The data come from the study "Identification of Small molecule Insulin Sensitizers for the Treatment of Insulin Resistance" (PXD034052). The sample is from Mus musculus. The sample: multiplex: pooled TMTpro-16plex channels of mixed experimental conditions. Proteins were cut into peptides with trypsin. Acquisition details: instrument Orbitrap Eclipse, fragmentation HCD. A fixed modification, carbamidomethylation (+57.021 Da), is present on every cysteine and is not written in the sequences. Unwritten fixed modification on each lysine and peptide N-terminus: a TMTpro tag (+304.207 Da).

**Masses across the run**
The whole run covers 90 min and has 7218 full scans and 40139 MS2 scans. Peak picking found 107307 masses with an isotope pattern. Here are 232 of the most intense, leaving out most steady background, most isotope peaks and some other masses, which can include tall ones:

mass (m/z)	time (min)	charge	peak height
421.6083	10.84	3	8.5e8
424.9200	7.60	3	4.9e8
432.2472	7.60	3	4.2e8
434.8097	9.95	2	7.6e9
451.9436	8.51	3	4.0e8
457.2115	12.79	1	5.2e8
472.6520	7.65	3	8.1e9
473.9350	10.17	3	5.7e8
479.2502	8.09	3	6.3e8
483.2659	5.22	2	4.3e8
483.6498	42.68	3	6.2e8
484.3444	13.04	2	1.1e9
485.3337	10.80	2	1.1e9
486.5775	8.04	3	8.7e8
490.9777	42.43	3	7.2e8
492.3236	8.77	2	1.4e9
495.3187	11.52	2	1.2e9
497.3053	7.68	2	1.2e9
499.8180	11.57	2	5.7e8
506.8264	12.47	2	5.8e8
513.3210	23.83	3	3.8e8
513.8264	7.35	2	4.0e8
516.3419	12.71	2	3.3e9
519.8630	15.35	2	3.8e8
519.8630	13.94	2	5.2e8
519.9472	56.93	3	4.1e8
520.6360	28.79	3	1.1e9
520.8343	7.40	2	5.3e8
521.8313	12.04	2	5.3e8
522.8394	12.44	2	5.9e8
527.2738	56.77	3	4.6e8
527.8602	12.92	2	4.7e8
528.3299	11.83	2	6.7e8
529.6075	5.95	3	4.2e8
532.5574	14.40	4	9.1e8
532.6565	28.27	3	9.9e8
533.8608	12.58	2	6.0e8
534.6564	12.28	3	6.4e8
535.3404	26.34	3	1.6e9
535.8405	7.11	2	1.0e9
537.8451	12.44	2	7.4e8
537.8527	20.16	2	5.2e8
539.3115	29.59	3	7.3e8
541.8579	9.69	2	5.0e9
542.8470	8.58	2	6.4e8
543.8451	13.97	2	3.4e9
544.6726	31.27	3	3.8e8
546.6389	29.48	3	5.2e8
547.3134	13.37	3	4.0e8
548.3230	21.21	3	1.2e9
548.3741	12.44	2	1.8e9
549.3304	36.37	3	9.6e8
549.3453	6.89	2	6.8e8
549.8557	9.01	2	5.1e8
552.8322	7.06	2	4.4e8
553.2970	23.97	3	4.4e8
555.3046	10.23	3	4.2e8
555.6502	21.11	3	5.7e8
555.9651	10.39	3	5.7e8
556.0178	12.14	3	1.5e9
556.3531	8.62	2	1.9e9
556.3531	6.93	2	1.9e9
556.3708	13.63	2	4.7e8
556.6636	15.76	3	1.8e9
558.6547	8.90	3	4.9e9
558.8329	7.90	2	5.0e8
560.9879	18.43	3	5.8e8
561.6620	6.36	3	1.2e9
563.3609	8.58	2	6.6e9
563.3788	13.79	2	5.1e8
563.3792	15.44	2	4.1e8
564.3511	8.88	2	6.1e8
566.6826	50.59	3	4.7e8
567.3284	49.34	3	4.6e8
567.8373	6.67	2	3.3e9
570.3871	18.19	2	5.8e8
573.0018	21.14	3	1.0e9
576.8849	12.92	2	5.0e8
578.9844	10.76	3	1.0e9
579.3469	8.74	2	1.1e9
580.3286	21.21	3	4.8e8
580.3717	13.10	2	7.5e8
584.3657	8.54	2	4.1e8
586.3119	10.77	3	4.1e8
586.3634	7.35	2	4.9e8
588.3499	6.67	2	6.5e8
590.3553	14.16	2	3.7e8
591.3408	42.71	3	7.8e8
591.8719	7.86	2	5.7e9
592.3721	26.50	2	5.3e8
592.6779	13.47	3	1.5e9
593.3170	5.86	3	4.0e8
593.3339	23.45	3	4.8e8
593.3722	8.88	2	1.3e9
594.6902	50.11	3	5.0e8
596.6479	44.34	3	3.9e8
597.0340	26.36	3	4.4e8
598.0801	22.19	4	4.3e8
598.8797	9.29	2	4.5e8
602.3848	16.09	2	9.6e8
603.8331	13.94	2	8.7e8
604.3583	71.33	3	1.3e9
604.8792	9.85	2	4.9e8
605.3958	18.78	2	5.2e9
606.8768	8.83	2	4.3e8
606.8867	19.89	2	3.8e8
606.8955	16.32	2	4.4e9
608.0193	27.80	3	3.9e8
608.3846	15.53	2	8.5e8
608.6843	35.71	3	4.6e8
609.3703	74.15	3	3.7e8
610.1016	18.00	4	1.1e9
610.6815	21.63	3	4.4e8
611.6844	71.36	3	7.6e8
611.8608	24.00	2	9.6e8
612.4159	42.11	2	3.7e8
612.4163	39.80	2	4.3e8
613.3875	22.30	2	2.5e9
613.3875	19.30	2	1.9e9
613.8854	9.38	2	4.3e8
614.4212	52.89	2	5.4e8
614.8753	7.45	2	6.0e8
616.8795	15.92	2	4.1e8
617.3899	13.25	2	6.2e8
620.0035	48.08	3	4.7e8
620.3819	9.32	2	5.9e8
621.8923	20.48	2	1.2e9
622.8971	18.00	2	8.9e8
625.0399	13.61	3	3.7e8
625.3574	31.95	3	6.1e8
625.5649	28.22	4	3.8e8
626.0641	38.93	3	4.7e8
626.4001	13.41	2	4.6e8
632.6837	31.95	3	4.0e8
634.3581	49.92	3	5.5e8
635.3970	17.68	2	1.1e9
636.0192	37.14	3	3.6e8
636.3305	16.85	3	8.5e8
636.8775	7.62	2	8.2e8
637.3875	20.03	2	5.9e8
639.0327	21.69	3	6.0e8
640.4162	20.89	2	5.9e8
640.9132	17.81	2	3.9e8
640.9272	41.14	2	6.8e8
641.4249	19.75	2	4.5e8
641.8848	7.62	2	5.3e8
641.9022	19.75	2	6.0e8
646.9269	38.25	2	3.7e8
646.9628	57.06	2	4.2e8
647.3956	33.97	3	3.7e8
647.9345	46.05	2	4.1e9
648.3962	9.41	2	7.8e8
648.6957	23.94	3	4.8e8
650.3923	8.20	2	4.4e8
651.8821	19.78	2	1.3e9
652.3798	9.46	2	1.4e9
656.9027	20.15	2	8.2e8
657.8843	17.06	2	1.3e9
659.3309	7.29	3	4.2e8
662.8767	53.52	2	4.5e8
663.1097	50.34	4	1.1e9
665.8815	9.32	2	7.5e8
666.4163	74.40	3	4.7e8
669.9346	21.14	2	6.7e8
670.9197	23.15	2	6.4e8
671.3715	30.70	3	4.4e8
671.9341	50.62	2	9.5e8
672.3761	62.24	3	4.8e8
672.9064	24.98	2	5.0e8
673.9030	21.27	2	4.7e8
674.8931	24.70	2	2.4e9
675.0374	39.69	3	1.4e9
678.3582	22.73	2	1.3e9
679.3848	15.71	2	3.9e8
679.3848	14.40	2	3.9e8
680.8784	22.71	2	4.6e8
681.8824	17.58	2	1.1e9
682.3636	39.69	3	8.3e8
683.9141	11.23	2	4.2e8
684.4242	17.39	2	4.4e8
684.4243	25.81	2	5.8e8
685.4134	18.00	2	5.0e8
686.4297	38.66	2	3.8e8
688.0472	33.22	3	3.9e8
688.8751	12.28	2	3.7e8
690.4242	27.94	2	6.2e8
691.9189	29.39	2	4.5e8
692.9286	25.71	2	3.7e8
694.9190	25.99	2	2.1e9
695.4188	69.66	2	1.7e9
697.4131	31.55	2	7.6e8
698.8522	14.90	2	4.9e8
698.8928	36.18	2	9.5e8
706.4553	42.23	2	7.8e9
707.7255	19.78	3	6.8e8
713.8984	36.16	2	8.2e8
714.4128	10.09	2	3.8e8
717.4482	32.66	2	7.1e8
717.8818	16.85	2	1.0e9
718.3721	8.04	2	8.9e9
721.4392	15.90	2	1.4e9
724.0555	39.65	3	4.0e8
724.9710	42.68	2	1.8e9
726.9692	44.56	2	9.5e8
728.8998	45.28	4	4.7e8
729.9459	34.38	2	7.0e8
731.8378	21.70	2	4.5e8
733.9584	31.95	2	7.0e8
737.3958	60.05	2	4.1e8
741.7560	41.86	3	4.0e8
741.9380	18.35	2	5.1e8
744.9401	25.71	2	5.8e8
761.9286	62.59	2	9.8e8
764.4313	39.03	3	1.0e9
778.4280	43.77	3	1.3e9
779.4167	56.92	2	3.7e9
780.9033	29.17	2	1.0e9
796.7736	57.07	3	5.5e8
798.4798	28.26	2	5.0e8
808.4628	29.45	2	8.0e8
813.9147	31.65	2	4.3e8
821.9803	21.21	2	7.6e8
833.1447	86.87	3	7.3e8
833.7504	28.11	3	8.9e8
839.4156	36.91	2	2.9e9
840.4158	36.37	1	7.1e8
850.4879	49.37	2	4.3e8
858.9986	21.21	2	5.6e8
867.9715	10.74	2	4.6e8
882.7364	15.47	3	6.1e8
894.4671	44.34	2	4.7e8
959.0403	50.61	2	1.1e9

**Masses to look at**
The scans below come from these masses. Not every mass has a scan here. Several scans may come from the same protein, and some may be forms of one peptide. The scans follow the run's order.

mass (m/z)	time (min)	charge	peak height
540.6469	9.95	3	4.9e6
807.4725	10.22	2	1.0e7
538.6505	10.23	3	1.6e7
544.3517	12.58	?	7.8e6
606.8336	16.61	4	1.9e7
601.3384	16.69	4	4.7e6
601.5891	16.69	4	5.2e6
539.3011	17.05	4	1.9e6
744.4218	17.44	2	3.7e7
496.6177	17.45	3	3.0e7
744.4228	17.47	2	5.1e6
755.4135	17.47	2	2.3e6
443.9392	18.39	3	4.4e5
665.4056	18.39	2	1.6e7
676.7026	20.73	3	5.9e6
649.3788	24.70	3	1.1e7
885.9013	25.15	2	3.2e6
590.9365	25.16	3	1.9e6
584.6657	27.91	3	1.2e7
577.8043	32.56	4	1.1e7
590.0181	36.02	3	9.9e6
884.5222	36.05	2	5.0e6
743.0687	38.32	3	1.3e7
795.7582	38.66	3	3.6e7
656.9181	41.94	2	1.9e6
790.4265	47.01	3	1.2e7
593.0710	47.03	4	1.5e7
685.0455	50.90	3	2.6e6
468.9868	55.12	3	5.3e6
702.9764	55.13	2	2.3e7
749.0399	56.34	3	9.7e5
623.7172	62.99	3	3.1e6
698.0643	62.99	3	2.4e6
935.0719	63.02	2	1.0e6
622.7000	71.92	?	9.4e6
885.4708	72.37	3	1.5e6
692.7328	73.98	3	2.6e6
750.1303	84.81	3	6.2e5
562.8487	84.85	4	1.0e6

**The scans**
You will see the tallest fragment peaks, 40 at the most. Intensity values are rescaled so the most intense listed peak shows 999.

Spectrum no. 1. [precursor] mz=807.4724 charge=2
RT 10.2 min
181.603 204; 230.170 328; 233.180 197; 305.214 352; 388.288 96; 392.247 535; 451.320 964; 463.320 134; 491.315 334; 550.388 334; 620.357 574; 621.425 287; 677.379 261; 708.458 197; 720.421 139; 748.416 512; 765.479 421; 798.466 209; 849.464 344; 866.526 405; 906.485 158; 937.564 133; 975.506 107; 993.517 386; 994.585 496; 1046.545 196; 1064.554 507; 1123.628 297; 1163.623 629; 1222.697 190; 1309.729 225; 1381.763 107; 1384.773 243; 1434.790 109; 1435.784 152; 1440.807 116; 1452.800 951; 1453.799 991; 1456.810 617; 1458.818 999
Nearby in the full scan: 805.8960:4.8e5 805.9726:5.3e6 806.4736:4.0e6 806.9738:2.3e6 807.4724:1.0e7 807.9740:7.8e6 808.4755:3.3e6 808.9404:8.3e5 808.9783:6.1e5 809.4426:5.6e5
Candidates, best first:
#1 SVEGATGSAVK, 99%
Source protein: Ubiquitin-associated protein 2-like (Ubap2l, Q80X50)
Matched peaks: [(305.214, "cleaved tag"), (392.247, "b1+"), (451.320, "y1+"), (463.320, "a2+"), (491.315, "b2+"), (550.388, "y2+"), (620.357, "b3+"), (621.425, "y3+"), (677.379, "b4+"), (708.458, "y4+"), (720.421, "a5+"), (748.416, "b5+"), (765.479, "y5+"), (798.466, "precursor-H2O++"), (849.464, "b6+"), (866.526, "y6+"), (906.485, "b7+"), (937.564, "y7+"), (975.506, "b8-H2O+"), (993.517, "b8+"), (994.585, "y8+"), (1046.545, "b9-H2O+"), (1064.554, "b9+"), (1123.628, "y9+"), (1163.623, "b10+"), (1222.697, "y10+")]

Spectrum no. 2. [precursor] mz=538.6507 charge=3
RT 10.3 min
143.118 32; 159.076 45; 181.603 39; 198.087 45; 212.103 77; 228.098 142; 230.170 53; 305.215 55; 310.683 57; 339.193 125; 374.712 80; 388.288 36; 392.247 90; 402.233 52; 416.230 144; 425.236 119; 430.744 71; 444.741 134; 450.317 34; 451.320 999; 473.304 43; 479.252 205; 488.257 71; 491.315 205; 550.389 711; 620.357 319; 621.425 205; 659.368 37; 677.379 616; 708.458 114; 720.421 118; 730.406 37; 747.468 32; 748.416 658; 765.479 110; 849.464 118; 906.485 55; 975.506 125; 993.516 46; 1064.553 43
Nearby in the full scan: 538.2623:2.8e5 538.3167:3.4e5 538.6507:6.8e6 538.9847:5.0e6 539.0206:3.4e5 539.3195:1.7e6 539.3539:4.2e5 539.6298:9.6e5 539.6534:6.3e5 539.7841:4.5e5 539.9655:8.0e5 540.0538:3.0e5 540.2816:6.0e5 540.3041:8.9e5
Same neutral mass as scan 1, in a different charge state and at about the same time. Recurring here: scan 1's b7+, b8+, b9+, y1+, y2+, y3+, y4+ and y5+.
Candidates, best first:
#1 SVEGATGSAVK, 99%
Source protein: Ubiquitin-associated protein 2-like (Ubap2l, Q80X50)
Matched peaks: [(159.076, "TG internal"), (305.215, "cleaved tag"), (392.247, "b1+"), (451.320, "y1+"), (473.304, "b2-H2O+"), (491.315, "b2+"), (550.389, "y2+"), (620.357, "b3+"), (621.425, "y3+"), (659.368, "b4-H2O+"), (677.379, "b4+"), (708.458, "y4+"), (720.421, "a5+"), (730.406, "b5-H2O+"), (747.468, "y5-H2O+"), (748.416, "b5+"), (765.479, "y5+"), (849.464, "b6+"), (906.485, "b7+"), (975.506, "b8-H2O+"), (993.516, "b8+"), (1064.553, "b9+")]

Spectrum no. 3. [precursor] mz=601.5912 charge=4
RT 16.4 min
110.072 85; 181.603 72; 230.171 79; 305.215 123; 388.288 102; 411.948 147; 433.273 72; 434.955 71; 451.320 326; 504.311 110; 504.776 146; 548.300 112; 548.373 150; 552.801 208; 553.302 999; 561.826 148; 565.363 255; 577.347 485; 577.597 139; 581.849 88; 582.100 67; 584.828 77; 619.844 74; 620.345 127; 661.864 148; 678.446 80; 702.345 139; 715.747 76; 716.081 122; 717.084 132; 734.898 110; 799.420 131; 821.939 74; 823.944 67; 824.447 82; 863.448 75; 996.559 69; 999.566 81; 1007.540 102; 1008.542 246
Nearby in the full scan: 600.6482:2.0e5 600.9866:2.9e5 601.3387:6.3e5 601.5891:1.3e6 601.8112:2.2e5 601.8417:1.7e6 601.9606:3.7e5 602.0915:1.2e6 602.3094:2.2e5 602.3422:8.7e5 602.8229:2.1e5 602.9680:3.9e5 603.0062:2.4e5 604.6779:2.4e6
Candidates, best first:
#1 QALLNEHGATQEQLNK with an M+1 precursor, 75%
Source protein: Hyaluronan mediated motility receptor (Hmmr, Q00547), if the peptide is right
Matched peaks: [(110.072, "imm(H)"), (305.215, "cleaved tag"), (433.273, "b1+"), (451.320, "y1+"), (504.311, "b2+"), (565.363, "y2+"), (619.844, "b9++"), (620.345, "b9++ 13C"), (678.446, "y3+")]

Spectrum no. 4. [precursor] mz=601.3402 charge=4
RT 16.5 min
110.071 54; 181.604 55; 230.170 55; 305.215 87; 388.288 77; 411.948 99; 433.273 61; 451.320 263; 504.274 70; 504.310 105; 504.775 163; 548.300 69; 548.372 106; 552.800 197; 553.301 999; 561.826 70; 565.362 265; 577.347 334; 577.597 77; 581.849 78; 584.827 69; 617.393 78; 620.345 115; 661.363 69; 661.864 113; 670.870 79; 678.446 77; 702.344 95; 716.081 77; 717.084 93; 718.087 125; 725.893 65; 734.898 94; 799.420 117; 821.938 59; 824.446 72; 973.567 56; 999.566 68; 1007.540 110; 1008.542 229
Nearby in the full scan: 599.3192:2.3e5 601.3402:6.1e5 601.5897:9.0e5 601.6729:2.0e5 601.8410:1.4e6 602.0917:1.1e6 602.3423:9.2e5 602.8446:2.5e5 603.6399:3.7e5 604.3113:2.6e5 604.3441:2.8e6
Candidates, best first:
#1 QALLNEHGATQEQLNK, 90%
Source protein: Hyaluronan mediated motility receptor (Hmmr, Q00547)
Matched peaks: [(110.071, "imm(H)"), (305.215, "cleaved tag"), (433.273, "b1+"), (451.320, "y1+"), (504.310, "b2+"), (565.362, "y2+"), (617.393, "b3+"), (661.363, "b10-H2O++"), (678.446, "y3+"), (973.567, "b6+")]

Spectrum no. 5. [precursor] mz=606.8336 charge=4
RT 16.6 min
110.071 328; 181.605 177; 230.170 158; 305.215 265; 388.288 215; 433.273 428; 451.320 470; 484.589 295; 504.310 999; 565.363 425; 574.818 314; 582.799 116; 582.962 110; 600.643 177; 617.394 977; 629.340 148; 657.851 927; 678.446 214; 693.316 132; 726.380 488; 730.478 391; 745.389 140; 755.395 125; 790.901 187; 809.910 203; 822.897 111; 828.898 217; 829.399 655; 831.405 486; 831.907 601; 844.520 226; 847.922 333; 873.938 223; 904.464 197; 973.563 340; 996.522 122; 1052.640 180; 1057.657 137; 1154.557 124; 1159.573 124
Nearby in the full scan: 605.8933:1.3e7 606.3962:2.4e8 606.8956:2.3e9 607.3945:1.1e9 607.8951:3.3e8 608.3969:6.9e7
Compared with scan 4, this peptide measures about 21.97 Da heavier. Shared peaks include scan 4's b1+, b2+, b3+, b6+, y1+, y2+ and y3+.
Candidates, best first:
#1 QALLNEHGATQEQLNK, carrying a sodium ion in place of a proton (+21.982 Da) at an undetermined site, 90%
Source protein: Hyaluronan mediated motility receptor (Hmmr, Q00547)
Matched peaks: [(110.071, "imm(H)"), (305.215, "cleaved tag"), (433.273, "b1+"), (451.320, "y1+"), (484.589, "y10+++"), (504.310, "b2+"), (565.363, "y2+"), (617.394, "b3+"), (629.340, "y8++"), (657.851, "y9++"), (678.446, "y3+"), (726.380, "y10++"), (730.478, "b4+"), (790.901, "y11++"), (809.910, "b12++"), (844.520, "b5+"), (847.922, "y12++"), (873.938, "b13++"), (904.464, "y13++"), (973.563, "b6+"), (996.522, "y15++")]

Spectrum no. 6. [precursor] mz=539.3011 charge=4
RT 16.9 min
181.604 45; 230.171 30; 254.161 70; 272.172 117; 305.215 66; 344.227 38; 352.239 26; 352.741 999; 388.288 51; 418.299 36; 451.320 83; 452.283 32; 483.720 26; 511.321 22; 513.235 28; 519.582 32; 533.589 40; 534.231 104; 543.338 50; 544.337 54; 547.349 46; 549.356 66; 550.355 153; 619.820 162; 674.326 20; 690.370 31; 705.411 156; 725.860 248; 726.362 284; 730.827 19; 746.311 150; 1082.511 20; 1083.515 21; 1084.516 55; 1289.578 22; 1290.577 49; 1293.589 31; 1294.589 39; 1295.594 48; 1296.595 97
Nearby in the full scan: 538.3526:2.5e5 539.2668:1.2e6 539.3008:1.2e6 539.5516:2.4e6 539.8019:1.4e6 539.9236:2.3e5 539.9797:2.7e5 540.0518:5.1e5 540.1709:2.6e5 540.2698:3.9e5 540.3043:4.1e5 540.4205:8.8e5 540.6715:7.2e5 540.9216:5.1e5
Candidates, best first:
#1 LTADFRDDPDPRK, 90%
Source protein: Aspartate aminotransferase, cytoplasmic (Got1, P05201)
Matched peaks: [(254.161, "PR internal"), (305.215, "cleaved tag"), (344.227, "y3-NH3++"), (352.741, "y3++"), (418.299, "b1+"), (451.320, "y1+"), (534.231, "DFRD internal"), (619.820, "b8++"), (705.411, "b4+"), (725.860, "b10++"), (726.362, "b10++ 13C")]

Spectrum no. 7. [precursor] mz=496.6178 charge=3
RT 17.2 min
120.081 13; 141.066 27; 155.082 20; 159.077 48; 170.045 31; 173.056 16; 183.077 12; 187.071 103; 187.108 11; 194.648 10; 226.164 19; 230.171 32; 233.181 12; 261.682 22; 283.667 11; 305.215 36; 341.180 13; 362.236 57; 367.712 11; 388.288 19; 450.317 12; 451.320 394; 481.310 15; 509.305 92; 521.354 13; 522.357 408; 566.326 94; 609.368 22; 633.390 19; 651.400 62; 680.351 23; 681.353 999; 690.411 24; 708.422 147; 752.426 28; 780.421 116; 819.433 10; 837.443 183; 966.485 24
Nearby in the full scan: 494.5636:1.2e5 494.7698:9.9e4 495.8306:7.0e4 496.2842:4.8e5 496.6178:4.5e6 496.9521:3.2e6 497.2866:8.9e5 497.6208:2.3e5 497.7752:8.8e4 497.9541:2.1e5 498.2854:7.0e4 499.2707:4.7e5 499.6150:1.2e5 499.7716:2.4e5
Candidates, best first:
#1 GFGDVGEAK, 99%
Source protein: Ubiquitin-associated protein 2-like (Ubap2l, Q80X50)
Matched peaks: [(120.081, "imm(F)"), (159.077, "GE-CO internal"), (173.056, "GD internal"), (187.071, "GE internal"), (226.164, "y1++"), (261.682, "y2++"), (305.215, "cleaved tag"), (362.236, "b1+"), (451.320, "y1+"), (481.310, "a2+"), (509.305, "b2+"), (522.357, "y2+"), (566.326, "b3+"), (633.390, "y3-H2O+"), (651.400, "y3+"), (681.353, "b4+"), (690.411, "y4-H2O+"), (708.422, "y4+"), (752.426, "a5+"), (780.421, "b5+"), (819.433, "b6-H2O+"), (837.443, "b6+"), (966.485, "b7+")]

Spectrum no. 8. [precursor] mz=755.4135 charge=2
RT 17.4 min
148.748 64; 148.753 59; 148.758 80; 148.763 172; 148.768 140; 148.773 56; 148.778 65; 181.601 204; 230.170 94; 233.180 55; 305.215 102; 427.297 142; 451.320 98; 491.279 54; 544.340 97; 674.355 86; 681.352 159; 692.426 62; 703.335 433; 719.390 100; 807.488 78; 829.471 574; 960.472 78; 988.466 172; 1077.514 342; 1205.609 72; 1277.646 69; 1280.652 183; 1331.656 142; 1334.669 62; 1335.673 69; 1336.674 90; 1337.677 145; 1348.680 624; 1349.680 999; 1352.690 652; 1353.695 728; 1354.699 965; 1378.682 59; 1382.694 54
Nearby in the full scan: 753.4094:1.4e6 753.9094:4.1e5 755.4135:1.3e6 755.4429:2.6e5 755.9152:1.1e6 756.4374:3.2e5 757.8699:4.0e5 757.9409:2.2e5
Candidates, best first:
#1 GFGDVGEAK plus a sodium ion in place of a proton (+21.982 Da), site not determined, 35%
Source protein: Ubiquitin-associated protein 2-like (Ubap2l, Q80X50), if the peptide is right
Matched peaks: [(305.215, "cleaved tag"), (451.320, "y1+"), (681.352, "b4+"), (829.471, "y5+"), (960.472, "a7+"), (988.466, "b7+")]

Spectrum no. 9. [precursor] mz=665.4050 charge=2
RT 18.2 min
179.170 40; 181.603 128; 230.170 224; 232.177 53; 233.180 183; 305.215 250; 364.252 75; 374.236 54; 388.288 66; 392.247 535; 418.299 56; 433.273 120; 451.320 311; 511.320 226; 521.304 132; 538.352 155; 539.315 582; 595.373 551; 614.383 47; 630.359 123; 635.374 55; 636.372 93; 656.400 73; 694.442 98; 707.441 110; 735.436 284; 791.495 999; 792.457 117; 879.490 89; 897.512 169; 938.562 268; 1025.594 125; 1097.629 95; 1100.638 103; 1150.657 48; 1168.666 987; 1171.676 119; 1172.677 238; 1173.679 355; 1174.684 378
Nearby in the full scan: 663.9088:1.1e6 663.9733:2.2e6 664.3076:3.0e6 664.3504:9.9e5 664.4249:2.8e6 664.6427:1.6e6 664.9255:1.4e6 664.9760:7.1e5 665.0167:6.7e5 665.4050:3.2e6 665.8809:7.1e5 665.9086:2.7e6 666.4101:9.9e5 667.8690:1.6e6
Candidates, best first:
#1 SFPVGSK, 99%
Source protein: Protein LYRIC (Mtdh, Q80WJ7)
Matched peaks: [(305.215, "cleaved tag"), (364.252, "a1+"), (392.247, "b1+"), (451.320, "y1+"), (511.320, "a2+"), (521.304, "b2-H2O+"), (538.352, "y2+"), (539.315, "b2+"), (595.373, "y3+"), (636.372, "b3+"), (656.400, "precursor-H2O++"), (694.442, "y4+"), (707.441, "a4+"), (735.436, "b4+"), (791.495, "y5+"), (792.457, "b5+"), (879.490, "b6+"), (938.562, "y6+")]

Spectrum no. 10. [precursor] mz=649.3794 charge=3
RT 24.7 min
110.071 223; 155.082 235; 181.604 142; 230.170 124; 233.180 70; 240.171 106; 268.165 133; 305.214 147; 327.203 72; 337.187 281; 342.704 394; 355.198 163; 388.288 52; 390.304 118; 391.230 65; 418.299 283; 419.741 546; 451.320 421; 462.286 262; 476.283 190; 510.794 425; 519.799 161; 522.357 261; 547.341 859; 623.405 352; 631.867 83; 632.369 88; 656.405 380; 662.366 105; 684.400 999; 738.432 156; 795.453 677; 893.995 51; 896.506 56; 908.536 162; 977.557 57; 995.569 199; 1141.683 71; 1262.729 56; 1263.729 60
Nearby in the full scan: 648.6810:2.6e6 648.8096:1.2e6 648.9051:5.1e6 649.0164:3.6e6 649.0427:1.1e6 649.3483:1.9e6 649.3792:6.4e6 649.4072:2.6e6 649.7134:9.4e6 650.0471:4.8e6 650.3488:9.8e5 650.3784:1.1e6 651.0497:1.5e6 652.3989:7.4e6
Candidates, best first:
#1 IEHPGLSIGDTAK, 99%
Source protein: High mobility group protein B2 (Hmgb2, P30681)
Matched peaks: [(110.071, "imm(H)"), (155.082, "PG internal"), (268.165, "PGL internal"), (305.214, "cleaved tag"), (342.704, "b3++"), (355.198, "PGLS internal"), (390.304, "a1+"), (391.230, "b4++"), (418.299, "b1+"), (419.741, "b5++"), (451.320, "y1+"), (476.283, "b6++"), (510.794, "b7-H2O++"), (519.799, "b7++"), (522.357, "y2+"), (547.341, "b2+"), (623.405, "y3+"), (631.867, "y10++"), (632.369, "y10++ 13C"), (656.405, "a3+"), (662.366, "b10++"), (684.400, "b3+"), (738.432, "y4+"), (795.453, "y5+"), (908.536, "y6+"), (977.557, "y7-H2O+"), (995.569, "y7+"), (1262.729, "y10+"), (1263.729, "y10+ 13C")]

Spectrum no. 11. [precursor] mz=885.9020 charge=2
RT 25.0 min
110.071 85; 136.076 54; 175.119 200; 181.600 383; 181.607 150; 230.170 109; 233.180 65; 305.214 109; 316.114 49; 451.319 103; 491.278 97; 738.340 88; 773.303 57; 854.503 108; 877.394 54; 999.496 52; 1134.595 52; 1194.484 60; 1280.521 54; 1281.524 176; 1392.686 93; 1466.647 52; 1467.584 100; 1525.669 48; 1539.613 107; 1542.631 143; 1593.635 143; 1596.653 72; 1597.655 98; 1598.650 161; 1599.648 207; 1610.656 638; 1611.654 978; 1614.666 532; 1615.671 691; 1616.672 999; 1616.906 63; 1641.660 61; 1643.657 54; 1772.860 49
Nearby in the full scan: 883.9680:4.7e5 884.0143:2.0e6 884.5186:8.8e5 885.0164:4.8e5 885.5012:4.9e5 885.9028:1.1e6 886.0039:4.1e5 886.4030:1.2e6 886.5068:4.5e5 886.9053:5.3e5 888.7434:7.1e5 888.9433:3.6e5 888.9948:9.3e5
Candidates, best first:
#1 GESCFLSCGYMR, 90%
Source protein: Elongator complex protein 4 (Elp4, Q9ER73)
Matched peaks: [(136.076, "imm(Y)"), (175.119, "y1+"), (305.214, "cleaved tag"), (491.278, "b2+"), (738.340, "b4+"), (773.303, "y6+"), (877.394, "precursor-NH3++"), (1280.521, "y10+")]

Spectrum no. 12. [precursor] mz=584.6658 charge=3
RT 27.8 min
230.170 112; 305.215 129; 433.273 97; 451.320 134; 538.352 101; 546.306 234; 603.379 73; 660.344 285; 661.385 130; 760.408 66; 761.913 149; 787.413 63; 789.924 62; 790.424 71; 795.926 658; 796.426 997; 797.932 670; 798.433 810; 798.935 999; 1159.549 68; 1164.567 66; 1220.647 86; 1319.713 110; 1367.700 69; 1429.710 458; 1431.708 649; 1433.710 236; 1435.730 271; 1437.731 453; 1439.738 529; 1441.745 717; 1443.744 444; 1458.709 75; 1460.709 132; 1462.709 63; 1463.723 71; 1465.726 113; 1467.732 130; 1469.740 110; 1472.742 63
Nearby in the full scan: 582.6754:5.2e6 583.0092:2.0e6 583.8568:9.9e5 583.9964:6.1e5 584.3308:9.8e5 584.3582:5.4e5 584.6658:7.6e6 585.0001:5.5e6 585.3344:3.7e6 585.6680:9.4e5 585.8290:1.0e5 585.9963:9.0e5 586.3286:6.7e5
Candidates, best first: no confident match

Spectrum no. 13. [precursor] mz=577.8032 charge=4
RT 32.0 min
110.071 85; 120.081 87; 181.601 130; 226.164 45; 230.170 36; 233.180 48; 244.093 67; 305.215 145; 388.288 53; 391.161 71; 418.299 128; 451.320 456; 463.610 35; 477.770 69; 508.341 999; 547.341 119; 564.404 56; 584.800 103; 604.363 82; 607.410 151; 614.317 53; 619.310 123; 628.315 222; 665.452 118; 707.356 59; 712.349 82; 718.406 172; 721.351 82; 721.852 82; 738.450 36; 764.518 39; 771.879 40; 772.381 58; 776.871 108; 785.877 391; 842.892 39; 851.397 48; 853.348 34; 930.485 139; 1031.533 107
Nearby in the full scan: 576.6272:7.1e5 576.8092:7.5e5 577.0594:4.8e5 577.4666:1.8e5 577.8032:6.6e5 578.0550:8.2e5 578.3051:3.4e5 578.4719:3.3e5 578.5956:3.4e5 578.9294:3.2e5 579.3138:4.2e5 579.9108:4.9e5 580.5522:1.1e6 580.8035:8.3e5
Candidates, best first:
#1 LEGNPDTHSWEMVGK, 99%
Source protein: Ubiquitin-associated protein 2-like (Ubap2l, Q80X50)
Matched peaks: [(110.071, "imm(H)"), (226.164, "y1++"), (305.215, "cleaved tag"), (418.299, "b1+"), (451.320, "y1+"), (508.341, "y2+"), (547.341, "b2+"), (584.800, "b8++"), (604.363, "b3+"), (607.410, "y3+"), (619.310, "b9-H2O++"), (628.315, "b9++"), (712.349, "b10-H2O++"), (718.406, "b4+"), (721.351, "b10++"), (721.852, "b10++ 13C"), (738.450, "y4+"), (776.871, "b11-H2O++"), (785.877, "b11++"), (851.397, "b12++"), (930.485, "b6+"), (1031.533, "b7+")]

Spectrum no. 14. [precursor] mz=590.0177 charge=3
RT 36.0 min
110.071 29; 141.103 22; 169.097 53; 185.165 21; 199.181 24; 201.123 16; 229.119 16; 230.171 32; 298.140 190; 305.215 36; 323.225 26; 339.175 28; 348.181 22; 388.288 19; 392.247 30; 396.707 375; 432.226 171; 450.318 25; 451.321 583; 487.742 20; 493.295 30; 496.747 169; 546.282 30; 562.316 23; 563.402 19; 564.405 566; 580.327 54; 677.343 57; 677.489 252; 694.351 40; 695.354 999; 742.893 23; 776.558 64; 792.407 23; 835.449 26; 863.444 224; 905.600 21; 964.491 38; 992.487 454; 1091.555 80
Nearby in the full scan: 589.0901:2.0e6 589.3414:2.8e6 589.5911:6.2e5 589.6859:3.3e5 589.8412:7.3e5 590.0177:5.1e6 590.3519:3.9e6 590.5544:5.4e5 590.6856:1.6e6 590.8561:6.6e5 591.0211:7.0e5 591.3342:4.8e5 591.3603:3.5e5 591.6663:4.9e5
Candidates, best first:
#1 STSDPAEVLIK, 99%
Source protein: Protein LYRIC (Mtdh, Q80WJ7)
Matched peaks: [(141.103, "PA-CO internal"), (169.097, "PA internal"), (201.123, "EV-CO internal"), (229.119, "EV internal"), (298.140, "PAE internal"), (305.215, "cleaved tag"), (392.247, "b1+"), (451.321, "y1+"), (493.295, "b2+"), (562.316, "b3-H2O+"), (564.405, "y2+"), (580.327, "b3+"), (677.343, "b4-H2O+"), (677.489, "y3+"), (695.354, "b4+"), (776.558, "y4+"), (792.407, "b5+"), (835.449, "a6+"), (863.444, "b6+"), (905.600, "y5+"), (964.491, "a7+"), (992.487, "b7+"), (1091.555, "b8+")]

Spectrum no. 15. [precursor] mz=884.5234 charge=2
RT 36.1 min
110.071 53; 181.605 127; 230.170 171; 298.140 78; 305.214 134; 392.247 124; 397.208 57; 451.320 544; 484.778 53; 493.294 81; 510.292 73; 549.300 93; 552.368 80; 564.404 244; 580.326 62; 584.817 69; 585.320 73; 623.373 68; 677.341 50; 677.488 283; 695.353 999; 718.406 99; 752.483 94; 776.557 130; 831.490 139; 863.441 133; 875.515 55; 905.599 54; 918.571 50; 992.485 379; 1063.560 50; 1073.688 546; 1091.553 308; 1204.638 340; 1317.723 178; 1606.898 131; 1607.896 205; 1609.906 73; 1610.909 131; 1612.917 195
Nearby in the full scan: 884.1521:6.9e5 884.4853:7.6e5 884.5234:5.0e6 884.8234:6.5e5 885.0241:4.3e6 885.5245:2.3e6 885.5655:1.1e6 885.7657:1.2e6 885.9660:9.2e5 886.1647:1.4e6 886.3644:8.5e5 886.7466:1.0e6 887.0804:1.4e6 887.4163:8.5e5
Same neutral mass as scan 14, in a different charge state and at about the same time. Shared peaks include that scan's b6+, b7+, b8+, y1+, y2+, y3+, y4+ and y5+.
Candidates, best first:
#1 STSDPAEVLIK, 99%
Source protein: Protein LYRIC (Mtdh, Q80WJ7)
Matched peaks: [(298.140, "PAE internal"), (305.214, "cleaved tag"), (392.247, "b1+"), (397.208, "PAEV internal"), (451.320, "y1+"), (493.294, "b2+"), (510.292, "PAEVL internal"), (564.404, "y2+"), (580.326, "b3+"), (623.373, "PAEVLI internal"), (677.341, "b4-H2O+"), (677.488, "y3+"), (695.353, "b4+"), (776.557, "y4+"), (863.441, "b6+"), (875.515, "precursor-H2O++"), (905.599, "y5+"), (992.485, "b7+"), (1063.560, "a8+"), (1073.688, "y7+"), (1091.553, "b8+"), (1204.638, "b9+"), (1317.723, "b10+")]

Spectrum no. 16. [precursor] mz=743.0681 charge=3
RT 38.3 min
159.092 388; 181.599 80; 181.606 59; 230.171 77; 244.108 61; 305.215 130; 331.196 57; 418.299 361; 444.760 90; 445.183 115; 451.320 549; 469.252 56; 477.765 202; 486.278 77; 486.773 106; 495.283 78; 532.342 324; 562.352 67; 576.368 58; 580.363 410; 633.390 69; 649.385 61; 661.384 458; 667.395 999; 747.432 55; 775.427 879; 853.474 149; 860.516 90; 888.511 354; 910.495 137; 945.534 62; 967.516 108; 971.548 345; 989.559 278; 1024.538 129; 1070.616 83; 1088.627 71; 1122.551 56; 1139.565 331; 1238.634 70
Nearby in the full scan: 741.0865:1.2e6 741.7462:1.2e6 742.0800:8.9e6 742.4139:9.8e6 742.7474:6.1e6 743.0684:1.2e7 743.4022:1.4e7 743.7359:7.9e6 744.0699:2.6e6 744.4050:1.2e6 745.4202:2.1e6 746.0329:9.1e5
Candidates, best first:
#1 LNENLTVN(+0.98)GGGWSEK, 99%
Source protein: Protein LYRIC (Mtdh, Q80WJ7)
Matched peaks: [(159.092, "imm(W)"), (244.108, "GW internal"), (305.215, "cleaved tag"), (418.299, "b1+"), (451.320, "y1+"), (532.342, "b2+"), (562.352, "y2-H2O+"), (580.363, "y2+"), (633.390, "a3+"), (649.385, "y3-H2O+"), (661.384, "b3+"), (667.395, "y3+"), (747.432, "a4+"), (775.427, "b4+"), (853.474, "y4+"), (860.516, "a5+"), (888.511, "b5+"), (910.495, "y5+"), (967.516, "y6+"), (971.548, "b6-H2O+"), (989.559, "b6+"), (1024.538, "y7+"), (1070.616, "b7-H2O+"), (1088.627, "b7+"), (1139.565, "y8+"), (1238.634, "y9+")]

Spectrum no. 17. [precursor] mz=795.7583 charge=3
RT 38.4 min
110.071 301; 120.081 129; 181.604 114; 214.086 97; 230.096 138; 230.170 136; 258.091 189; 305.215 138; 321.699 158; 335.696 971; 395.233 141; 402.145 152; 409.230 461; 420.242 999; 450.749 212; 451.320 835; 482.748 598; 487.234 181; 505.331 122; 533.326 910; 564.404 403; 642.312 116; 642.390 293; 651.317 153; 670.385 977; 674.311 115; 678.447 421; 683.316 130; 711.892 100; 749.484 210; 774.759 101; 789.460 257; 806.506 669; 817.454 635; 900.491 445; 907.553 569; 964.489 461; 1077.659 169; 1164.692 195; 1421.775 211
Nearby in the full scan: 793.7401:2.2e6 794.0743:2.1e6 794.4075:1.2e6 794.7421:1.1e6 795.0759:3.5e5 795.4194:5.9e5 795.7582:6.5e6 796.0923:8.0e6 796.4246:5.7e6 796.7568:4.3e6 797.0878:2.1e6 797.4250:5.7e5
Candidates, best first:
#1 DIHFM(+15.99)PCSGLTGANIK, 50%
#2 DIHFM(+15.99)PCSGLTGANLK, 50%
Source protein: Eukaryotic peptide chain release factor GTP-binding subunit ERF3A (Gspt1, Q8R050) (or a close relative)
Matched peaks (best match): [(110.071, "imm(H)"), (120.081, "imm(F)"), (230.096, "PC-CO internal"), (258.091, "PC internal"), (305.215, "cleaved tag"), (335.696, "b3++"), (402.145, "PCSG internal"), (409.230, "b4++"), (420.242, "b1+"), (451.320, "y1+"), (482.748, "b5++"), (505.331, "a2+"), (533.326, "b2+"), (564.404, "y2+"), (642.390, "a3+"), (670.385, "b3+"), (674.311, "b9-H2O++"), (678.447, "y3+"), (683.316, "b9++"), (749.484, "y4+"), (789.460, "a4+"), (806.506, "y5+"), (817.454, "b4+"), (900.491, "b5-CH4SO+"), (907.553, "y6+"), (964.489, "b5+"), (1077.659, "y8+"), (1164.692, "y9+"), (1421.775, "y11+")]

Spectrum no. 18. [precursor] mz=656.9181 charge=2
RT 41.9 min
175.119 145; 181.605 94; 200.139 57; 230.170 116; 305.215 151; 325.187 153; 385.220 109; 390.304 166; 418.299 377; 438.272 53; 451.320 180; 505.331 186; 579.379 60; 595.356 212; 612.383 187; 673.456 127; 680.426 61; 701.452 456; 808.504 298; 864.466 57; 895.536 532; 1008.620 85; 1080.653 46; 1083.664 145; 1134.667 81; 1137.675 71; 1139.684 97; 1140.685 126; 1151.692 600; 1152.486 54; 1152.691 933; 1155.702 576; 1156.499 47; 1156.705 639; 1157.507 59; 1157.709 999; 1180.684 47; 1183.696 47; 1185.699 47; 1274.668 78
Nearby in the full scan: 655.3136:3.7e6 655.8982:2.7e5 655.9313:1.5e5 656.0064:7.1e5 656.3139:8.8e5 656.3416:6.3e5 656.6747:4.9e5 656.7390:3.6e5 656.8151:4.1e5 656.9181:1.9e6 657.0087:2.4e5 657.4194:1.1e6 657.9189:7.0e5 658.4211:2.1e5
Candidates, best first:
#1 ISPVPINLR, 98%
Source protein: Dynamin-2 (Dnm2, P39054) (or a close relative)
Matched peaks: [(175.119, "y1+"), (305.215, "cleaved tag"), (325.187, "PIN internal"), (385.220, "y3-NH3+"), (390.304, "a1+"), (418.299, "b1+"), (438.272, "PINL internal"), (505.331, "b2+"), (595.356, "y5-NH3+"), (612.383, "y5+"), (673.456, "a4+"), (701.452, "b4+"), (808.504, "y7+"), (895.536, "y8+")]

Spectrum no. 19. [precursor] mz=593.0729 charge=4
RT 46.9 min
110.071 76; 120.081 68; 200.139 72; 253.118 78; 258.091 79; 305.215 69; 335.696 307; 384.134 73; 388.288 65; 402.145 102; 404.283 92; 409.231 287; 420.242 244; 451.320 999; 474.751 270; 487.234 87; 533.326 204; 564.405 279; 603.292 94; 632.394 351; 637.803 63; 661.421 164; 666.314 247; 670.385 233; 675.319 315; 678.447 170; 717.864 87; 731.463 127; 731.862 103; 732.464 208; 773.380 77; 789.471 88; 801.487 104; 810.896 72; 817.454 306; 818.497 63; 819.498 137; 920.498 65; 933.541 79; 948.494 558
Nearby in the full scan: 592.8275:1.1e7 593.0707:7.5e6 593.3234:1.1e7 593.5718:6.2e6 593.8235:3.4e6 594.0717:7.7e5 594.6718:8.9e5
Candidates, best first:
#1 DIHFMPCSGLTGANIK, 50%
#2 DIHFMPCSGLTGANLK, 50%
Source protein: Eukaryotic peptide chain release factor GTP-binding subunit ERF3A (Gspt1, Q8R050) (or a close relative)
Matched peaks (best match): [(110.071, "imm(H)"), (120.081, "imm(F)"), (258.091, "PC internal"), (305.215, "cleaved tag"), (335.696, "b3++"), (402.145, "PCSG internal"), (409.231, "b4++"), (420.242, "b1+"), (451.320, "y1+"), (474.751, "b5++"), (533.326, "b2+"), (564.405, "y2+"), (603.292, "b7++"), (637.803, "b8-H2O++"), (661.421, "y3-NH3+"), (666.314, "b9-H2O++"), (670.385, "b3+"), (675.319, "b9++"), (678.447, "y3+"), (731.862, "b10++"), (732.464, "y4-NH3+"), (773.380, "b11-H2O++"), (810.896, "b12++"), (817.454, "b4+"), (920.498, "a5+"), (948.494, "b5+")]

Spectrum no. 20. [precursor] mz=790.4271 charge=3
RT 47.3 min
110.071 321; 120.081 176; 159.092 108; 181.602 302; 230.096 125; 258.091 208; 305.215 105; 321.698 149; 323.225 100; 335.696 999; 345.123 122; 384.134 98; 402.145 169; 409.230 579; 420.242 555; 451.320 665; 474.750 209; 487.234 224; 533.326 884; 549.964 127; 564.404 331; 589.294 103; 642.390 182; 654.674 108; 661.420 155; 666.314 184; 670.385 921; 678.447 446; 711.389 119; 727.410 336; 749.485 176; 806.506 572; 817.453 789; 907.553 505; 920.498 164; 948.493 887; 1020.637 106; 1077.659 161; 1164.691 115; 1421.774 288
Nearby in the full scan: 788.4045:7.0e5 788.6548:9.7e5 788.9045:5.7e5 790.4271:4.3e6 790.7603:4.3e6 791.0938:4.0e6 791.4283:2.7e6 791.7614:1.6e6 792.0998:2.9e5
Candidates, best first:
#1 DIHFMPCSGLTGANIK, 50%
#2 DIHFMPCSGLTGANLK, 50%
Source protein: Eukaryotic peptide chain release factor GTP-binding subunit ERF3A (Gspt1, Q8R050) (or a close relative)
Matched peaks (best match): [(110.071, "imm(H)"), (120.081, "imm(F)"), (230.096, "PC-CO internal"), (258.091, "PC internal"), (305.215, "cleaved tag"), (335.696, "b3++"), (345.123, "PCS internal"), (402.145, "PCSG internal"), (409.230, "b4++"), (420.242, "b1+"), (451.320, "y1+"), (474.750, "b5++"), (533.326, "b2+"), (564.404, "y2+"), (642.390, "a3+"), (661.420, "y3-NH3+"), (666.314, "b9-H2O++"), (670.385, "b3+"), (678.447, "y3+"), (711.389, "y11++"), (749.485, "y4+"), (806.506, "y5+"), (817.453, "b4+"), (907.553, "y6+"), (920.498, "a5+"), (948.493, "b5+"), (1020.637, "y7+"), (1077.659, "y8+"), (1164.691, "y9+"), (1421.774, "y11+")]

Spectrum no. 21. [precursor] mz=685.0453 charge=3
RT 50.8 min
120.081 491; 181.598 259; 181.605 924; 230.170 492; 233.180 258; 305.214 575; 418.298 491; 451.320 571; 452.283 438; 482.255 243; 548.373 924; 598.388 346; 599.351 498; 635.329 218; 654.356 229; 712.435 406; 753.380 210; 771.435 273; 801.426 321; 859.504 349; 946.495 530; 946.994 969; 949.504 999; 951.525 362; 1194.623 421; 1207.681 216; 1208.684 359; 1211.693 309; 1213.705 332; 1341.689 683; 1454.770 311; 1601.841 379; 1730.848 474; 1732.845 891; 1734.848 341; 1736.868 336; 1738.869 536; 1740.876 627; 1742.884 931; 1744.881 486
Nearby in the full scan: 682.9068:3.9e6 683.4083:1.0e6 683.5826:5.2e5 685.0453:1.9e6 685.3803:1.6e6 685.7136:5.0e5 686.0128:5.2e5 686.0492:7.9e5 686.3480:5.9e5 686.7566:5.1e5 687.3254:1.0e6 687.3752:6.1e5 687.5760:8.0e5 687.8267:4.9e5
Candidates, best first:
#1 FFLFCSENRPK, 99%
Source protein: High mobility group protein B2 (Hmgb2, P30681)
Matched peaks: [(120.081, "imm(F)"), (305.214, "cleaved tag"), (451.320, "y1+"), (452.283, "b1+"), (548.373, "y2+"), (599.351, "b2+"), (712.435, "b3+"), (753.380, "b9++"), (801.426, "y10++"), (859.504, "b4+"), (1194.623, "y7+"), (1341.689, "y8+"), (1454.770, "y9+"), (1601.841, "y10+")]

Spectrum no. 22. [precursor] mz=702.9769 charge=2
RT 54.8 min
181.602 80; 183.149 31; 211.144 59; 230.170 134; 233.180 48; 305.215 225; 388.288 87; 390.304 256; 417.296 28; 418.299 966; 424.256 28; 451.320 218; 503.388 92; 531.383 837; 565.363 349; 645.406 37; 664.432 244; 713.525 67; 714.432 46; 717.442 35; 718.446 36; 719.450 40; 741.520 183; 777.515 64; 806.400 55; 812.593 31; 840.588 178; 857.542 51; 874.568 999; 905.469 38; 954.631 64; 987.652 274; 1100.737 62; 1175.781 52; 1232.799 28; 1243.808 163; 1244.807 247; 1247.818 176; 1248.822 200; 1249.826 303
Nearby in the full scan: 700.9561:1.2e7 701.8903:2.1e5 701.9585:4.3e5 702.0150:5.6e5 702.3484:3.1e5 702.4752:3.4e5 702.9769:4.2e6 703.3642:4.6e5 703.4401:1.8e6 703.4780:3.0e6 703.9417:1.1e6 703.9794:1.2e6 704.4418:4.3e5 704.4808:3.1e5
Candidates, best first:
#1 LIPLVNK, 50%
#2 LLPLVNK, 50%
Source protein: Dynamin-2 (Dnm2, P39054) (or a close relative)
Matched peaks (best match): [(183.149, "IP-CO internal"), (211.144, "IP internal"), (305.215, "cleaved tag"), (390.304, "a1+"), (418.299, "b1+"), (424.256, "PLVN internal"), (451.320, "y1+"), (503.388, "a2+"), (531.383, "b2+"), (565.363, "y2+"), (664.432, "y3+"), (713.525, "a4+"), (741.520, "b4+"), (777.515, "y4+"), (812.593, "a5+"), (840.588, "b5+"), (857.542, "y5-NH3+"), (874.568, "y5+"), (954.631, "b6+"), (987.652, "y6+")]

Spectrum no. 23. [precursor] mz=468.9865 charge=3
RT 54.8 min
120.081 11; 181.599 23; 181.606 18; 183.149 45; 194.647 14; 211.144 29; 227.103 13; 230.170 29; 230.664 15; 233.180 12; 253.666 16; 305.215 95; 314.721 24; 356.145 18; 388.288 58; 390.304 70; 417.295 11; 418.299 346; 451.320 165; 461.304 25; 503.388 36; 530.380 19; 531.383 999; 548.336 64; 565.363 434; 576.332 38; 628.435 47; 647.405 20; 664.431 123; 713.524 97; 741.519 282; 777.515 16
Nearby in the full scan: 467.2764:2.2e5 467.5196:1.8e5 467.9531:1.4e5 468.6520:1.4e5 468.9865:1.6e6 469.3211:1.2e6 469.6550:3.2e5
Candidates, best first:
#1 LIPLVNK, 50%
#2 LLPLVNK, 50%
Source protein: Dynamin-2 (Dnm2, P39054) (or a close relative)
Matched peaks (best match): [(183.149, "IP-CO internal"), (211.144, "IP internal"), (305.215, "cleaved tag"), (390.304, "a1+"), (418.299, "b1+"), (451.320, "y1+"), (503.388, "a2+"), (531.383, "b2+"), (548.336, "y2-NH3+"), (565.363, "y2+"), (628.435, "b3+"), (647.405, "y3-NH3+"), (664.431, "y3+"), (713.524, "a4+"), (741.519, "b4+"), (777.515, "y4+")]

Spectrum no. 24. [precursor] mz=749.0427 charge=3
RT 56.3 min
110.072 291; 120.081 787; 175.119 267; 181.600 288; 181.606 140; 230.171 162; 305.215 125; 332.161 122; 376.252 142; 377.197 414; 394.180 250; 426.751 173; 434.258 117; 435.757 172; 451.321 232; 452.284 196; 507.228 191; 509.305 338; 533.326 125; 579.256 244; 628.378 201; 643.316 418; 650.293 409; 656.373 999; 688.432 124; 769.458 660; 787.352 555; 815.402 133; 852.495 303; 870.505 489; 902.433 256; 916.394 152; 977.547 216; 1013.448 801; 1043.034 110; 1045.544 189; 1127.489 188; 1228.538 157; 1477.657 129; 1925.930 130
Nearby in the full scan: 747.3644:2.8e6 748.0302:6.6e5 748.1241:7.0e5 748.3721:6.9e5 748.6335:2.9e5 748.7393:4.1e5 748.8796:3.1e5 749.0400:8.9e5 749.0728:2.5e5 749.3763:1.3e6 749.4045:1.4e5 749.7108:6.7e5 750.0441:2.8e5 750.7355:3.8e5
Candidates, best first:
#1 FGFITFTNPEHASDAMR, 99%
Source protein: RNA-binding protein 3 (Rbm3, O89086)
Matched peaks: [(110.072, "imm(H)"), (120.081, "imm(F)"), (175.119, "y1+"), (305.215, "cleaved tag"), (377.197, "y3+"), (394.180, "y7++"), (452.284, "b1+"), (507.228, "y9++"), (509.305, "b2+"), (579.256, "y5+"), (628.378, "a3+"), (650.293, "y6+"), (656.373, "b3+"), (769.458, "b4+"), (787.352, "y7+"), (852.495, "b5-H2O+"), (870.505, "b5+"), (916.394, "y8+"), (1013.448, "y9+"), (1127.489, "y10+"), (1228.538, "y11+")]

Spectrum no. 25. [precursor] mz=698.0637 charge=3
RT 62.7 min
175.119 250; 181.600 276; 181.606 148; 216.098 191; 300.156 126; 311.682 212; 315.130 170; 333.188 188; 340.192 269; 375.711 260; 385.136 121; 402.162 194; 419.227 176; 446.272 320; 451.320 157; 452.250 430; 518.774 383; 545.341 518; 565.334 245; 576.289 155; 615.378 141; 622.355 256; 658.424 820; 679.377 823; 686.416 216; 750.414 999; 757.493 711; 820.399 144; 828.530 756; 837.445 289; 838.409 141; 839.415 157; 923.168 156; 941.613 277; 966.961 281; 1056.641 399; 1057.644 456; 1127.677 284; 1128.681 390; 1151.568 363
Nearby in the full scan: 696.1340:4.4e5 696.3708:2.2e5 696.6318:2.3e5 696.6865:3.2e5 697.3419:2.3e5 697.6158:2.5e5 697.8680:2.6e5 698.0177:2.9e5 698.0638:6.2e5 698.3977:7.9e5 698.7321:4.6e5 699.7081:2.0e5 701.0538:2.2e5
Candidates, best first:
#1 M(+15.99)IGGASQADLAVLVISAR, 99%
Source protein: Eukaryotic peptide chain release factor GTP-binding subunit ERF3A (Gspt1, Q8R050) (or a close relative)
Matched peaks: [(175.119, "y1+"), (216.098, "SQ internal"), (300.156, "ADL internal"), (315.130, "QAD internal"), (333.188, "y3+"), (402.162, "SQAD internal"), (446.272, "y4+"), (452.250, "b1+"), (545.341, "y5+"), (565.334, "b2+"), (615.378, "b4-CH4SO+"), (622.355, "b3+"), (658.424, "y6+"), (679.377, "b4+"), (686.416, "b5-CH4SO+"), (750.414, "b5+"), (757.493, "y7+"), (828.530, "y8+"), (837.445, "b6+"), (941.613, "y9+"), (1056.641, "y10+"), (1057.644, "y10+ 13C"), (1127.677, "y11+"), (1128.681, "y11+ 13C"), (1151.568, "b9+")]

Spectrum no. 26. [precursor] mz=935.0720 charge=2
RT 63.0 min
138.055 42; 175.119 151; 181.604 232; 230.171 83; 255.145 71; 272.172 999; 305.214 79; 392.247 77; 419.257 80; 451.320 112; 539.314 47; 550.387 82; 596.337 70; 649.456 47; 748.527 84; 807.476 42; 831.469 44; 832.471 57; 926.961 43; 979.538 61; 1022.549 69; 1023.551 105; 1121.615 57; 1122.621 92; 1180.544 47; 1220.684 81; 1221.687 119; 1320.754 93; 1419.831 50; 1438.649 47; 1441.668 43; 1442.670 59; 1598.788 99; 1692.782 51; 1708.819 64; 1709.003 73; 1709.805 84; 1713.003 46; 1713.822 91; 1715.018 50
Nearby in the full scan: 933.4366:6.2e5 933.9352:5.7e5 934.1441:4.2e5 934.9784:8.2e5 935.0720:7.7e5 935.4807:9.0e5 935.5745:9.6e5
Candidates, best first:
#1 SFGPISEVVVVK, 99%
Source protein: RNA-binding protein 3 (Rbm3, O89086)
Matched peaks: [(305.214, "cleaved tag"), (392.247, "b1+"), (451.320, "y1+"), (539.314, "b2+"), (550.387, "y2+"), (596.337, "b3+"), (649.456, "y3+"), (748.527, "y4+"), (1022.549, "b7+"), (1121.615, "b8+"), (1220.684, "b9+"), (1221.687, "b9+ 13C")]

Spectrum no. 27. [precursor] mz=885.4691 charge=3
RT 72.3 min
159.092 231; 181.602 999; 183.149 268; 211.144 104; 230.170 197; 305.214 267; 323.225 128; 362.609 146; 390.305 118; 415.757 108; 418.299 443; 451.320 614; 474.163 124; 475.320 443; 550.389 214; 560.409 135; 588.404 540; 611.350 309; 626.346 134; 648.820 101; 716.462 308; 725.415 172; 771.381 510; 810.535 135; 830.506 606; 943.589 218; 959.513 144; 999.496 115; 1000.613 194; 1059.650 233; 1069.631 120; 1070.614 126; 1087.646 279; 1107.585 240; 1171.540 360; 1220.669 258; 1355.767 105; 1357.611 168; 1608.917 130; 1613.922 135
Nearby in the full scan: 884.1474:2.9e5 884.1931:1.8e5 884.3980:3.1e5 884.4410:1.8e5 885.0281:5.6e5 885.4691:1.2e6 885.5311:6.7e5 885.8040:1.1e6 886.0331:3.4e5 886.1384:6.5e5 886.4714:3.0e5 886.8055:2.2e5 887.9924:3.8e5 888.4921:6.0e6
Candidates, best first:
#1 IGIQNLGSPLWGDDICCK, 99%
Source protein: Elongator complex protein 4 (Elp4, Q9ER73)
Matched peaks: [(159.092, "imm(W)"), (183.149, "PL-CO internal"), (211.144, "PL internal"), (305.214, "cleaved tag"), (390.305, "a1+"), (418.299, "b1+"), (451.320, "y1+"), (474.163, "WGDD internal"), (475.320, "b2+"), (560.409, "a3+"), (588.404, "b3+"), (611.350, "y2+"), (716.462, "b4+"), (771.381, "y3+"), (830.506, "b5+"), (943.589, "b6+"), (999.496, "y5+"), (1000.613, "b7+"), (1059.650, "a8+"), (1069.631, "b8-H2O+"), (1070.614, "b8-NH3+"), (1087.646, "b8+"), (1171.540, "y7+"), (1357.611, "y8+")]

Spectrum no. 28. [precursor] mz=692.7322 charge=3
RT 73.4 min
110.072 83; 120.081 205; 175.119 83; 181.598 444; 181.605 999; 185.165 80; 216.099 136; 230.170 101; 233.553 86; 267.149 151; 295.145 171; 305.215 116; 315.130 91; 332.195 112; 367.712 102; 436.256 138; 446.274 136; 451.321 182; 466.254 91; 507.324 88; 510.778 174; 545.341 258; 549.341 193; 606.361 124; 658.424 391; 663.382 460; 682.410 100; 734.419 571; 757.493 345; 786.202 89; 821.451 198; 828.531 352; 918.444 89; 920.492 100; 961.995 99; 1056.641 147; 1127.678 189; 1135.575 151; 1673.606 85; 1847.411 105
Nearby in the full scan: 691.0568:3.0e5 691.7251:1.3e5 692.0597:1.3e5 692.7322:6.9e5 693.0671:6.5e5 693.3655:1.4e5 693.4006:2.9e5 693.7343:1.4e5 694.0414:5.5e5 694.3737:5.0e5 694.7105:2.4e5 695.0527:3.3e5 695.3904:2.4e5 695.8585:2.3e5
Relative to scan 25, this peptide measures about 15.99 Da lighter. Shared peaks include scan 25's y1+, y4+, y5+, y6+, y7+, y8+, y10+ and y11+. Moved by the same mass: scan 25's b1+ to 436.256, b2+ to 549.341, b3+ to 606.361, b4+ to 663.382, b5+ to 734.419.
Candidates, best first:
#1 MIGGASQADLAVLVISAR, 99%
Source protein: Eukaryotic peptide chain release factor GTP-binding subunit ERF3A (Gspt1, Q8R050) (or a close relative)
Matched peaks: [(175.119, "y1+"), (216.099, "SQ internal"), (305.215, "cleaved tag"), (315.130, "QAD internal"), (436.256, "b1+"), (446.274, "y4+"), (545.341, "y5+"), (549.341, "b2+"), (606.361, "b3+"), (658.424, "y6+"), (663.382, "b4+"), (734.419, "b5+"), (757.493, "y7+"), (821.451, "b6+"), (828.531, "y8+"), (1056.641, "y10+"), (1127.678, "y11+"), (1135.575, "b9+")]

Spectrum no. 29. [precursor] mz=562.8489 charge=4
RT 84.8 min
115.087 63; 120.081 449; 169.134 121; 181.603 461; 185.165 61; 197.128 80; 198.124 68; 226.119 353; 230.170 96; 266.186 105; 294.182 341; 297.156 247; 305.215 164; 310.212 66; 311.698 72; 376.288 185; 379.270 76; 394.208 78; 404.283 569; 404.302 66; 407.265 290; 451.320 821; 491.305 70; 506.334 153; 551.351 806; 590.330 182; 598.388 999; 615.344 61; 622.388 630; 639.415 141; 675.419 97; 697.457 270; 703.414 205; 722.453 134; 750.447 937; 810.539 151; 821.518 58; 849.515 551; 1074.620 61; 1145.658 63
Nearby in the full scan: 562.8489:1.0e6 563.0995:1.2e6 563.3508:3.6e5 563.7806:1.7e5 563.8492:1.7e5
Candidates, best first:
#1 VFAQVPQAPPVLVFK, 99%
Source protein: Aspartate aminotransferase, cytoplasmic (Got1, P05201)
Matched peaks: [(120.081, "imm(F)"), (169.134, "VP-CO internal"), (197.128, "VP internal"), (198.124, "PQ-CO internal"), (226.119, "PQ internal"), (294.182, "PPV internal"), (297.156, "PQA internal"), (305.215, "cleaved tag"), (310.212, "PVL internal"), (376.288, "a1+"), (394.208, "PQAP internal"), (404.283, "b1+"), (407.265, "PPVL internal"), (451.320, "y1+"), (506.334, "PPVLV internal"), (551.351, "b2+"), (590.330, "PQAPPV internal"), (598.388, "y2+"), (622.388, "b3+"), (697.457, "y3+"), (722.453, "a4+"), (750.447, "b4+"), (810.539, "y4+"), (821.518, "a5+"), (849.515, "b5+"), (1074.620, "b7+"), (1145.658, "b8+")]

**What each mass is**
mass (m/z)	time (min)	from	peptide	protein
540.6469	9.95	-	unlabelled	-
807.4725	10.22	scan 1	SVEGATGSAVK	Ubap2l
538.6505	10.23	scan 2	SVEGATGSAVK	Ubap2l
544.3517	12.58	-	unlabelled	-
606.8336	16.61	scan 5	QALLNEHGATQEQLNK + a sodium ion in place of a proton (+21.982 Da) (site open)	Hmmr
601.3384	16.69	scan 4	QALLNEHGATQEQLNK	Hmmr
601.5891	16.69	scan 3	QALLNEHGATQEQLNK with an M+1 precursor (uncertain)	Hmmr, if the peptide is right
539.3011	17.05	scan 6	LTADFRDDPDPRK	Got1
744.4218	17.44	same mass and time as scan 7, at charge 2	GFGDVGEAK	Ubap2l
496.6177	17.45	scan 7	GFGDVGEAK	Ubap2l
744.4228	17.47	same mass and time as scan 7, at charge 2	GFGDVGEAK	Ubap2l
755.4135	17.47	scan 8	GFGDVGEAK plus a sodium ion in place of a proton (+21.982 Da), site not determined (only a guess)	Ubap2l, if the peptide is right
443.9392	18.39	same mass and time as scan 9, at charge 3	SFPVGSK	Mtdh
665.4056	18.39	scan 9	SFPVGSK	Mtdh
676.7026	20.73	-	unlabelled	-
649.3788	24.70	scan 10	IEHPGLSIGDTAK	Hmgb2
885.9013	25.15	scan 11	GESCFLSCGYMR	Elp4
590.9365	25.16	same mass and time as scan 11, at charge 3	GESCFLSCGYMR	Elp4
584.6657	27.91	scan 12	unlabelled	-
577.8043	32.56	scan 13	LEGNPDTHSWEMVGK	Ubap2l
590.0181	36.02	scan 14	STSDPAEVLIK	Mtdh
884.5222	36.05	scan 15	STSDPAEVLIK	Mtdh
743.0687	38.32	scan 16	LNENLTVN(+0.98)GGGWSEK	Mtdh
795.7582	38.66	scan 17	DIHFM(+15.99)PCSGLTGANIK (I or L uncertain)	Gspt1 (or a close relative)
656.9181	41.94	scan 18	ISPVPINLR	Dnm2 (or a close relative)
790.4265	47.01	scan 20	DIHFMPCSGLTGANIK (I or L uncertain)	Gspt1 (or a close relative)
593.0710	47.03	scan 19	DIHFMPCSGLTGANIK (I or L uncertain)	Gspt1 (or a close relative)
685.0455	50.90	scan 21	FFLFCSENRPK	Hmgb2
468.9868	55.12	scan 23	LIPLVNK (I or L uncertain)	Dnm2 (or a close relative)
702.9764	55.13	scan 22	LIPLVNK (I or L uncertain)	Dnm2 (or a close relative)
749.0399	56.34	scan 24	FGFITFTNPEHASDAMR	Rbm3
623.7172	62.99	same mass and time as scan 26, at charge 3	SFGPISEVVVVK	Rbm3
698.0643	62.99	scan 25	M(+15.99)IGGASQADLAVLVISAR	Gspt1 (or a close relative)
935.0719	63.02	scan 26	SFGPISEVVVVK	Rbm3
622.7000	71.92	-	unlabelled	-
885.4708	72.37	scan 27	IGIQNLGSPLWGDDICCK	Elp4
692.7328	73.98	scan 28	MIGGASQADLAVLVISAR	Gspt1 (or a close relative)
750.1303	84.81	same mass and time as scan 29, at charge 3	VFAQVPQAPPVLVFK	Got1
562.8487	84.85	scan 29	VFAQVPQAPPVLVFK	Got1

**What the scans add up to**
- Scans 1, 2, 7 and 13: 3 peptides of Ubiquitin-associated protein 2-like (Ubap2l, Q80X50). These scans cover residues 87-101, 365-373 and 654-664 of its 1107 residues. Scan 8 may belong here too.
- Scans 6 and 29: 2 peptides of Aspartate aminotransferase, cytoplasmic (Got1, P05201). These scans cover residues 6-33 of its 413 residues.
- Scans 9, 14, 15 and 16: 3 peptides of Protein LYRIC (Mtdh, Q80WJ7). These scans cover residues 238-244, 274-288 and 491-501 of its 579 residues.
- Scans 10 and 21: 2 peptides of High mobility group protein B2 (Hmgb2, P30681). These scans cover residues 102-112 and 115-127 of its 210 residues.
- Scans 11 and 27: 2 peptides of Elongator complex protein 4 (Elp4, Q9ER73). These scans cover residues 213-224 and 253-270 of its 422 residues.
- Scans 17, 19, 20, 25 and 28: 2 peptides of Eukaryotic peptide chain release factor GTP-binding subunit ERF3A (Gspt1, Q8R050). These scans cover residues 306-323 and 392-407 of its 636 residues. Each could also come from a close relative.
- Scans 18, 22 and 23: 2 peptides of Dynamin-2 (Dnm2, P39054). These scans cover residues 9-15 and 115-123 of its 870 residues. Each could also come from a close relative.
- Scans 24 and 26: 2 peptides of RNA-binding protein 3 (Rbm3, O89086). These scans cover residues 28-39 and 49-65 of its 153 residues.